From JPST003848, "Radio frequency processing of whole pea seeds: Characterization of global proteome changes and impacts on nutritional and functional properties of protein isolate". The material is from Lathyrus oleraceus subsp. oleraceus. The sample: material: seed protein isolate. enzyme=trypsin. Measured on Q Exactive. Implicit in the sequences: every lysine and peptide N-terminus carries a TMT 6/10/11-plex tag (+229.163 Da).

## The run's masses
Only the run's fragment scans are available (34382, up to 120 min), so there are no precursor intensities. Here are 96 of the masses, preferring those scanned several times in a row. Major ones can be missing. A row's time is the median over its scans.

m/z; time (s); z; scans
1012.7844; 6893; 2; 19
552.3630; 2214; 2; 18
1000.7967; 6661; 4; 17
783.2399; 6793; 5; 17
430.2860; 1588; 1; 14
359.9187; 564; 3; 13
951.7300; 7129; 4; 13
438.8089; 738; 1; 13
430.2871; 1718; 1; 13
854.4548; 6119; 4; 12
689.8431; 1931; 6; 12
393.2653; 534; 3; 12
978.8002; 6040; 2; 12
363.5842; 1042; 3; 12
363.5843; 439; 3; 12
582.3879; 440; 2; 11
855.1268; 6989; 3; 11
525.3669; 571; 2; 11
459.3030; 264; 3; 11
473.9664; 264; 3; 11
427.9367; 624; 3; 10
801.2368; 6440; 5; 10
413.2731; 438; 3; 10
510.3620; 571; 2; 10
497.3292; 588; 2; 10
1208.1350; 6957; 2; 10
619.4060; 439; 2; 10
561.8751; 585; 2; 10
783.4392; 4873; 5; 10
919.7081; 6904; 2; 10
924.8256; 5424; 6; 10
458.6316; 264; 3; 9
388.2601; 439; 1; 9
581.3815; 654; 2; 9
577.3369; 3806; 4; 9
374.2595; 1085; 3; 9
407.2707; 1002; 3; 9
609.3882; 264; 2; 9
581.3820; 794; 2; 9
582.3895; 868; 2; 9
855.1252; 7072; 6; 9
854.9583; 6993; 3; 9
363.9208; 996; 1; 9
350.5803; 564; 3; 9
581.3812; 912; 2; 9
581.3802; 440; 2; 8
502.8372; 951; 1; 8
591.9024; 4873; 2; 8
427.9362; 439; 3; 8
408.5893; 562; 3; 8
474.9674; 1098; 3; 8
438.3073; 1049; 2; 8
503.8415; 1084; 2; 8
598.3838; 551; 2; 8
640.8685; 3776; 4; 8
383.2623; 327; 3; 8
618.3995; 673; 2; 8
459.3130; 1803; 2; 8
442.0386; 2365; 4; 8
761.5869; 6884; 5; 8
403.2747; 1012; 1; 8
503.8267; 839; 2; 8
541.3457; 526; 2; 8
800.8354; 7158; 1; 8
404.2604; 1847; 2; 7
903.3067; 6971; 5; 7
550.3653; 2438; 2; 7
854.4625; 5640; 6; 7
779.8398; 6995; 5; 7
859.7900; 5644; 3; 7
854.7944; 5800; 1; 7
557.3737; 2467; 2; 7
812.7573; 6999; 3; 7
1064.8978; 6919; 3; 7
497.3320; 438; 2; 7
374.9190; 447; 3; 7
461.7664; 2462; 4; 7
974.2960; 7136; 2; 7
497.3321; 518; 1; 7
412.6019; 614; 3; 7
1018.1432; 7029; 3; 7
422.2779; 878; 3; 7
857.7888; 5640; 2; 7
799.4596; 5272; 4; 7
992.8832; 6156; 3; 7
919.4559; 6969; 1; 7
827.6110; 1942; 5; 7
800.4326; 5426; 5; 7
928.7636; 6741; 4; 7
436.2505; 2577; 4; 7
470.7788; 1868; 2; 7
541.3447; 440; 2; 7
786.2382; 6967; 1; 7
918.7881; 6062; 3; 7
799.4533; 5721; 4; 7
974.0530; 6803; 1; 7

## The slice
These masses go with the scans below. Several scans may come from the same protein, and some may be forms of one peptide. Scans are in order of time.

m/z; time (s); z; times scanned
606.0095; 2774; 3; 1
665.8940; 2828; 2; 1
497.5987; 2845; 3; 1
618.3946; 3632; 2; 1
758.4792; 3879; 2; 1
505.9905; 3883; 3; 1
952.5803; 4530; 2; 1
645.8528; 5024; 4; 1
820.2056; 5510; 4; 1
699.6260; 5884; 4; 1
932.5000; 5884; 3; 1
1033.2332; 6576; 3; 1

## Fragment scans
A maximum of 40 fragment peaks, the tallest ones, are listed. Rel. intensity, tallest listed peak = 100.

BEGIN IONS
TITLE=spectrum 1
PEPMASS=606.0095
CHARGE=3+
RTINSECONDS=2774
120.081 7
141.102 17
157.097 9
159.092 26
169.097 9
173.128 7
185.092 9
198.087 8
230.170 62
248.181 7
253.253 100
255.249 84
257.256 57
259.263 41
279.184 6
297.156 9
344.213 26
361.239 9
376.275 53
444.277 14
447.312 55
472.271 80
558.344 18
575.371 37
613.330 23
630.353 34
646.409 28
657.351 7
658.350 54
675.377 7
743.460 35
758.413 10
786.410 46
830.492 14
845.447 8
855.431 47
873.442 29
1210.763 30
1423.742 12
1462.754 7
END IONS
Peak identities:
376.275 → y(1) +K
447.312 → y(2) +A
575.371 → y(3) +Q
646.409 → y(4) +A
743.460 → y(5) +P
830.492 → y(6) +S
344.213 → b(1) +N
472.271 → b(2) +Q
658.350 → b(3) +W
786.410 → b(4) +Q
873.442 → b(5) +S
558.344 → y(3)-NH3
855.431 → b(5)-H2O
444.277 → a(2)
630.353 → a(3)
758.413 → a(4)
845.447 → a(5)
141.102 → int(PA-CO)
157.097 → int(SP-CO)
169.097 → int(PA)
185.092 → int(SP)
297.156 → int(PAQ)
159.092 → imm. W
230.170 → tag ion
Peptide call: NQWQSISPAQAK
ID confidence: very high
Runners-up: n/a
Protein: TBC1 domain family member 15 (KIW84_041290, A0A9D5AL51)

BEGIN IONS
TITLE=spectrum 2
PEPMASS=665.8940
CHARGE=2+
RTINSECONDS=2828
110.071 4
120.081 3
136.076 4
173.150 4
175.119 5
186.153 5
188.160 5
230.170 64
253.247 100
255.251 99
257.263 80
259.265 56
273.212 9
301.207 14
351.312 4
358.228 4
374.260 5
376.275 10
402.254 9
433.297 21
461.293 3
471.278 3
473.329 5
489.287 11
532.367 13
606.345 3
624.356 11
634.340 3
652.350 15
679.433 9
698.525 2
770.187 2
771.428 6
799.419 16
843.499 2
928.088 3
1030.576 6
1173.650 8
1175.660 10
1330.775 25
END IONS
Peak identities:
376.275 → y(1) +K
433.297 → y(2) +G
532.367 → y(3) +V
679.433 → y(4) +F
1030.576 → y(7) +TSY
301.207 → b(1) +A
402.254 → b(2) +T
489.287 → b(3) +S
652.350 → b(4) +Y
799.419 → b(5) +F
471.278 → b(3)-H2O
634.340 → b(4)-H2O
273.212 → a(1)
374.260 → a(2)
461.293 → a(3)
624.356 → a(4)
771.428 → a(5)
1330.775 → precursor
120.081 → imm. F
136.076 → imm. Y
230.170 → tag ion
Peptide call: ATSYFVGK
ID confidence: very high
Runners-up: n/a
Protein: TF-B3 domain-containing protein (KIW84_060281, A0A9D4VZ93)

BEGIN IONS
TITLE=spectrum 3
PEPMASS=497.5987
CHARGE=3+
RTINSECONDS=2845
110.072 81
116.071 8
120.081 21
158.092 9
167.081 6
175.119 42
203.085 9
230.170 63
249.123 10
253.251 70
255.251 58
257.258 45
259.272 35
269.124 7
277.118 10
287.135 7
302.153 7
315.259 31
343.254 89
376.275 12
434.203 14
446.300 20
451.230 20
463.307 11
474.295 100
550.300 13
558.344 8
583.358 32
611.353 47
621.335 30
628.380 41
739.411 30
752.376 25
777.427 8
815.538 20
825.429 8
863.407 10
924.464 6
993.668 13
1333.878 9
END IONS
Peak identities:
175.119 → y(1) +R
451.230 → y(3) +FE
550.300 → y(4) +V
621.335 → y(5) +A
752.376 → y(6) +M
343.254 → b(1) +L
474.295 → b(2) +M
611.353 → b(3) +H
739.411 → b(4) +Q
158.092 → y(1)-NH3
287.135 → y(2)-NH3
434.203 → y(3)-NH3
863.407 → y(7)-NH3
924.464 → b(6)-NH3
315.259 → a(1)
446.300 → a(2)
583.358 → a(3)
203.085 → int(MA)
249.123 → int(FE-CO)
277.118 → int(FE)
302.153 → int(MAV)
110.072 → imm. H
120.081 → imm. F
230.170 → tag ion
Peptide call: LMHQMAVFER
ID confidence: very high
Runners-up: n/a
Protein: N-acetyltransferase domain-containing protein (KIW84_062917, A0A9D4W7K5)

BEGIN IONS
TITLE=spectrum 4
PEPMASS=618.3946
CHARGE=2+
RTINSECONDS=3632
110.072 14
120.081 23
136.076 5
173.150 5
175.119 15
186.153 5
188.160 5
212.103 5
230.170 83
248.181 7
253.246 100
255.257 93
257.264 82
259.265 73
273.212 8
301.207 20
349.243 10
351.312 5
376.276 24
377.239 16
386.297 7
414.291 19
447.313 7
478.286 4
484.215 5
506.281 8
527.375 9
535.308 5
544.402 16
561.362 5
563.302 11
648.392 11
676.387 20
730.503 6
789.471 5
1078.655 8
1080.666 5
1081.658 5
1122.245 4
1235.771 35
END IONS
Peak identities:
376.276 → y(1) +K
447.313 → y(2) +A
730.503 → y(5) +GLL
377.239 → b(1) +F
506.281 → b(2) +E
563.302 → b(3) +G
676.387 → b(4) +L
789.471 → b(5) +L
349.243 → a(1)
478.286 → a(2)
535.308 → a(3)
648.392 → a(4)
1235.771 → precursor
120.081 → imm. F
230.170 → tag ion
Peptide call: FEGLLAK
ID confidence: very high
Runners-up: n/a
Protein: Uncharacterized protein (KIW84_065124, A0A9D4WC27)

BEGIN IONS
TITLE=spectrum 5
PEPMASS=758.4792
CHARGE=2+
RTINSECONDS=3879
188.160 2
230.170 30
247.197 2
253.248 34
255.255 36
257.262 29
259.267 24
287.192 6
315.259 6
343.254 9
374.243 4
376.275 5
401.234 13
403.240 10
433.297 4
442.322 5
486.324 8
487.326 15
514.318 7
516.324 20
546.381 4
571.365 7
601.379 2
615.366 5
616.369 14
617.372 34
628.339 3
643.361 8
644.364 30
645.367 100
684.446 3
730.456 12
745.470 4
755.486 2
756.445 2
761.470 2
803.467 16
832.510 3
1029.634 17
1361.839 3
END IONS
Peak identities:
376.275 → y(1) +K
433.297 → y(2) +G
546.381 → y(3) +L
761.470 → y(5) +SQ
832.510 → y(6) +A
343.254 → b(1) +I
442.322 → b(2) +V
571.365 → b(3) +E
684.446 → b(4) +I
755.486 → b(5) +A
315.259 → a(1)
230.170 → tag ion
Peptide call: IVEIASQLGK
ID confidence: high
Runners-up: n/a
Protein: Homoserine dehydrogenase (KIW84_053268, A0A9D4WQ07)

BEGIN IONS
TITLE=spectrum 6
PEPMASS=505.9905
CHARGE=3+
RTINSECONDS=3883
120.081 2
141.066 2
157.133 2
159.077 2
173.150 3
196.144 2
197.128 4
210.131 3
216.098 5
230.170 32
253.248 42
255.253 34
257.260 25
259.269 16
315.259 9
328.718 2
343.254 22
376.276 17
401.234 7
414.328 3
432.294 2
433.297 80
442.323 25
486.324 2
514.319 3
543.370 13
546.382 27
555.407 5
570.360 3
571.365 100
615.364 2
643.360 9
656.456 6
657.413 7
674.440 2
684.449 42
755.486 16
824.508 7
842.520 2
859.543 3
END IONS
The same neutral mass as scan 5, at another charge and at about the same time. Shared peaks include scan 5's b(1), b(2), b(3), b(4), b(5), y(1), y(2) and y(3).
Peak identities:
376.276 → y(1) +K
433.297 → y(2) +G
546.382 → y(3) +L
674.440 → y(4) +Q
343.254 → b(1) +I
442.323 → b(2) +V
571.365 → b(3) +E
684.449 → b(4) +I
755.486 → b(5) +A
842.520 → b(6) +S
657.413 → y(4)-NH3
824.508 → b(6)-H2O
315.259 → a(1)
414.328 → a(2)
543.370 → a(3)
656.456 → a(4)
141.066 → int(AS-H2O)
159.077 → int(AS)
216.098 → int(SQ)
230.170 → tag ion
Peptide call: IVEIASQLGK
ID confidence: very high
Runners-up: n/a
Protein: Homoserine dehydrogenase (KIW84_053268, A0A9D4WQ07)

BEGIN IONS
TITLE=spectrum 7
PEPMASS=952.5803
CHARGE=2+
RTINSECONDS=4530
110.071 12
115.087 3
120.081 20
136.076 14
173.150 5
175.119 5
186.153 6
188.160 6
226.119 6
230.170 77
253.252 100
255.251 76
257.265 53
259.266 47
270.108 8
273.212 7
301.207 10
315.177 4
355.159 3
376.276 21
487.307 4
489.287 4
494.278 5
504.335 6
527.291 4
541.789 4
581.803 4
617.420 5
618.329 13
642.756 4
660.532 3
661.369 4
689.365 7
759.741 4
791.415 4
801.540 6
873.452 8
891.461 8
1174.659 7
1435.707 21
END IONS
Peak identities:
376.276 → y(1) +K
504.335 → y(2) +Q
617.420 → y(3) +L
801.540 → y(5) +AL
301.207 → b(1) +A
489.287 → b(3) +TS
618.329 → b(4) +E
689.365 → b(5) +A
891.461 → b(7) +TT
1174.659 → b(10) +LVA
487.307 → y(2)-NH3
873.452 → b(7)-H2O
273.212 → a(1)
661.369 → a(5)
230.170 → tag ion
Peptide call: ATSEATTLVALLQK
ID confidence: very high
Runners-up: n/a
Protein: Clustered mitochondria protein homolog (KIW84_055727, A0A9D4WYM1)

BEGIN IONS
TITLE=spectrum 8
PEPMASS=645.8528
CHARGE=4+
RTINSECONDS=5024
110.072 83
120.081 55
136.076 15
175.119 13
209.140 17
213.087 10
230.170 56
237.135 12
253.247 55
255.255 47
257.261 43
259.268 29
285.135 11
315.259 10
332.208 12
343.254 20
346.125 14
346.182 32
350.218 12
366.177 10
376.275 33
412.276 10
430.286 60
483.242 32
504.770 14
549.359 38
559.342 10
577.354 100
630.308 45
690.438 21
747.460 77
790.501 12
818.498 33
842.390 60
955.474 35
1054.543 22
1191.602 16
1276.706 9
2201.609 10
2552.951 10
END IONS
Peak identities:
175.119 → y(1) +R
346.182 → y(3) +GN
483.242 → y(4) +H
630.308 → y(5) +F
842.390 → y(7) +PD
955.474 → y(8) +L
1054.543 → y(9) +V
1191.602 → y(10) +H
343.254 → b(1) +L
430.286 → b(2) +S
577.354 → b(3) +F
690.438 → b(4) +L
747.460 → b(5) +G
818.498 → b(6) +A
1276.706 → b(10)
412.276 → b(2)-H2O
559.342 → b(3)-H2O
315.259 → a(1)
549.359 → a(3)
790.501 → a(6)
209.140 → int(HV-CO)
213.087 → int(PD)
237.135 → int(HV)
285.135 → int(FH)
346.125 → int(TED)
350.218 → int(IHV)
366.177 → int(DIH)
110.072 → imm. H
120.081 → imm. F
230.170 → tag ion
Peptide call: LSFLGALTEDIHVLPDFHGNR
ID confidence: very high
Runners-up: n/a
Protein: FGGY carbohydrate kinase domain-containing protein (KIW84_040398, A0A9D5AQ10)

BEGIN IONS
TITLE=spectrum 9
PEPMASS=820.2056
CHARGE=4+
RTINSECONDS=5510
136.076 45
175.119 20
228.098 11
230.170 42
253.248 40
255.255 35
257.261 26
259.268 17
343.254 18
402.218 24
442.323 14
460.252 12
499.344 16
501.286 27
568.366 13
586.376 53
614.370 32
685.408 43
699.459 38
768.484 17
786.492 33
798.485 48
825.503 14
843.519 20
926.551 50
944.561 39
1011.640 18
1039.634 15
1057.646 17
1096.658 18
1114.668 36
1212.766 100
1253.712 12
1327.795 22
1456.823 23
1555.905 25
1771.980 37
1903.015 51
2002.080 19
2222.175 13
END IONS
Peak identities: -
Peptide call: no peptide assigned

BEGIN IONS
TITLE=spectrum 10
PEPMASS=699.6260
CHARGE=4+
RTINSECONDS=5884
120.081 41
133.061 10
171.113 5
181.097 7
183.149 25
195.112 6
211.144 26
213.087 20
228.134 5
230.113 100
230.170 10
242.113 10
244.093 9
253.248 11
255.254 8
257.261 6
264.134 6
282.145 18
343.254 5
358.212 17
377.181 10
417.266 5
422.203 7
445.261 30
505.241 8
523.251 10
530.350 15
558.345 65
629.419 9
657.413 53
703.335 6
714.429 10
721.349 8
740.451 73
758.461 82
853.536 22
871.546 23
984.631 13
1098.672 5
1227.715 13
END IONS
Peak identities:
133.061 → y(1) +N
230.113 → y(2) +P
377.181 → y(3) +F
445.261 → b(3) +AGS
558.345 → b(4) +L
657.413 → b(5) +V
758.461 → b(6) +T
871.546 → b(7) +I
984.631 → b(8) +L
1098.672 → b(9) +N
1227.715 → b(10) +E
213.087 → y(2)-NH3
740.451 → b(6)-H2O
853.536 → b(7)-H2O
417.266 → a(3)
530.350 → a(4)
629.419 → a(5)
183.149 → int(PI-CO)
195.112 → int(PP)
211.144 → int(PI)
228.134 → int(LN)
242.113 → int(SPG)
244.093 → int(NE)
264.134 → int(PPS-H2O)
282.145 → int(PPS)
358.212 → int(PIF)
523.251 → int(PPSPGS)
120.081 → imm. F
230.170 → tag ion
Peptide call: AGSLVTILNENPPSPGSPTPIFFPN
ID confidence: high
Runners-up: n/a
Protein: leucine--tRNA ligase (KIW84_054755, A0A9D5AIW8)

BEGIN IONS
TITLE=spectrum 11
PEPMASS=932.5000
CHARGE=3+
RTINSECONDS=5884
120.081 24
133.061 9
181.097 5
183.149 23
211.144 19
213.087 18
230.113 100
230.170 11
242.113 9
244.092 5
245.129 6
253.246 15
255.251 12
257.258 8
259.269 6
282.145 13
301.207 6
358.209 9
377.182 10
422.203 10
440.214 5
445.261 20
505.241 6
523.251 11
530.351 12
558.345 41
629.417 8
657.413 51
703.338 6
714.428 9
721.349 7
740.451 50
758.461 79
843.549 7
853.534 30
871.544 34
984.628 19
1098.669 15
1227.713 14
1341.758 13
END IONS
The same neutral mass as scan 10, at another charge and at about the same time. Recurring here: scan 10's b(6), b(7), b(8), b(9), b(10), y(1), y(2) and y(3).
Peak identities:
133.061 → y(1) +N
230.113 → y(2) +P
377.182 → y(3) +F
301.207 → b(1) +A
445.261 → b(3) +GS
558.345 → b(4) +L
657.413 → b(5) +V
758.461 → b(6) +T
871.544 → b(7) +I
984.628 → b(8) +L
1098.669 → b(9) +N
1227.713 → b(10) +E
1341.758 → b(11) +N
213.087 → y(2)-NH3
740.451 → b(6)-H2O
853.534 → b(7)-H2O
530.351 → a(4)
629.417 → a(5)
843.549 → a(7)
183.149 → int(PI-CO)
211.144 → int(PI)
242.113 → int(SPG)
244.092 → int(NE)
245.129 → int(FP)
282.145 → int(PPS)
358.209 → int(PIF)
440.214 → int(PGSPT)
523.251 → int(PPSPGS)
120.081 → imm. F
230.170 → tag ion
Peptide call: AGSLVTILNENPPSPGSPTPIFFPN
ID confidence: very high
Runners-up: n/a
Protein: leucine--tRNA ligase (KIW84_054755, A0A9D5AIW8)

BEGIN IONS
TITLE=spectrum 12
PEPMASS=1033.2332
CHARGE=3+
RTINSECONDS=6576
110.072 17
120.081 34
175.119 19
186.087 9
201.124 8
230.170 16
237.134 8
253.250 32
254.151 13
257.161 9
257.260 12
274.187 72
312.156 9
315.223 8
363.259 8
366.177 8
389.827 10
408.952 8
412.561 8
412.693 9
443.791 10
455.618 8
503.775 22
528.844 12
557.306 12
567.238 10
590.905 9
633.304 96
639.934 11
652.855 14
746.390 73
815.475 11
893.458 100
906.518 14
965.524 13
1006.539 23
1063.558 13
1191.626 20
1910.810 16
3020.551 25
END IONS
Peak identities:
175.119 → y(1) +R
274.187 → y(2) +V
557.306 → y(5) +APD
906.518 → y(8) +HVI
633.304 → b(4)
746.390 → b(5) +I
893.458 → b(6) +F
1006.539 → b(7) +L
1063.558 → b(8) +G
1191.626 → b(9) +Q
257.161 → y(2)-NH3
186.087 → int(GQ)
201.124 → int(SL)
237.134 → int(HV)
312.156 → int(PDV)
366.177 → int(VEH)
110.072 → imm. H
120.081 → imm. F
230.170 → tag ion
Peptide call: SSNDIFLGQLASLVSTTVEHVIAPDVR
ID confidence: high
Runners-up: n/a
Protein: DUF7906 domain-containing protein (KIW84_040843, A0A9D5AQQ6)

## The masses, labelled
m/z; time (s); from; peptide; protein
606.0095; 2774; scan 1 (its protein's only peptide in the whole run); NQWQSISPAQAK; TBC1 domain family member 15 (A0A9D5AL51) (rests on one peptide)
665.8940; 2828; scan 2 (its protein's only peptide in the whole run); ATSYFVGK; TF-B3 domain-containing protein (A0A9D4VZ93) (rests on one peptide)
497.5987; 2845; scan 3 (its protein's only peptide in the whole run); LMHQMAVFER; N-acetyltransferase domain-containing protein (A0A9D4W7K5) (rests on one peptide)
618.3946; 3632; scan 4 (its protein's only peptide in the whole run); FEGLLAK; Uncharacterized protein (A0A9D4WC27) (rests on one peptide)
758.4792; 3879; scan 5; IVEIASQLGK; Homoserine dehydrogenase (A0A9D4WQ07)
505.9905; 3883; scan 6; IVEIASQLGK; Homoserine dehydrogenase (A0A9D4WQ07)
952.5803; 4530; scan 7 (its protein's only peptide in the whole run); ATSEATTLVALLQK; Clustered mitochondria protein homolog (A0A9D4WYM1) (rests on one peptide)
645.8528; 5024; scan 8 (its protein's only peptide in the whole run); LSFLGALTEDIHVLPDFHGNR; FGGY carbohydrate kinase domain-containing protein (A0A9D5AQ10) (rests on one peptide)
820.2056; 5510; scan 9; unknown; -
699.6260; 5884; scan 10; AGSLVTILNENPPSPGSPTPIFFPN; leucine--tRNA ligase (A0A9D5AIW8)
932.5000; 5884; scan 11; AGSLVTILNENPPSPGSPTPIFFPN; leucine--tRNA ligase (A0A9D5AIW8)
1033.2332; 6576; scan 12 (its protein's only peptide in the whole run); SSNDIFLGQLASLVSTTVEHVIAPDVR; DUF7906 domain-containing protein (A0A9D5AQQ6) (rests on one peptide)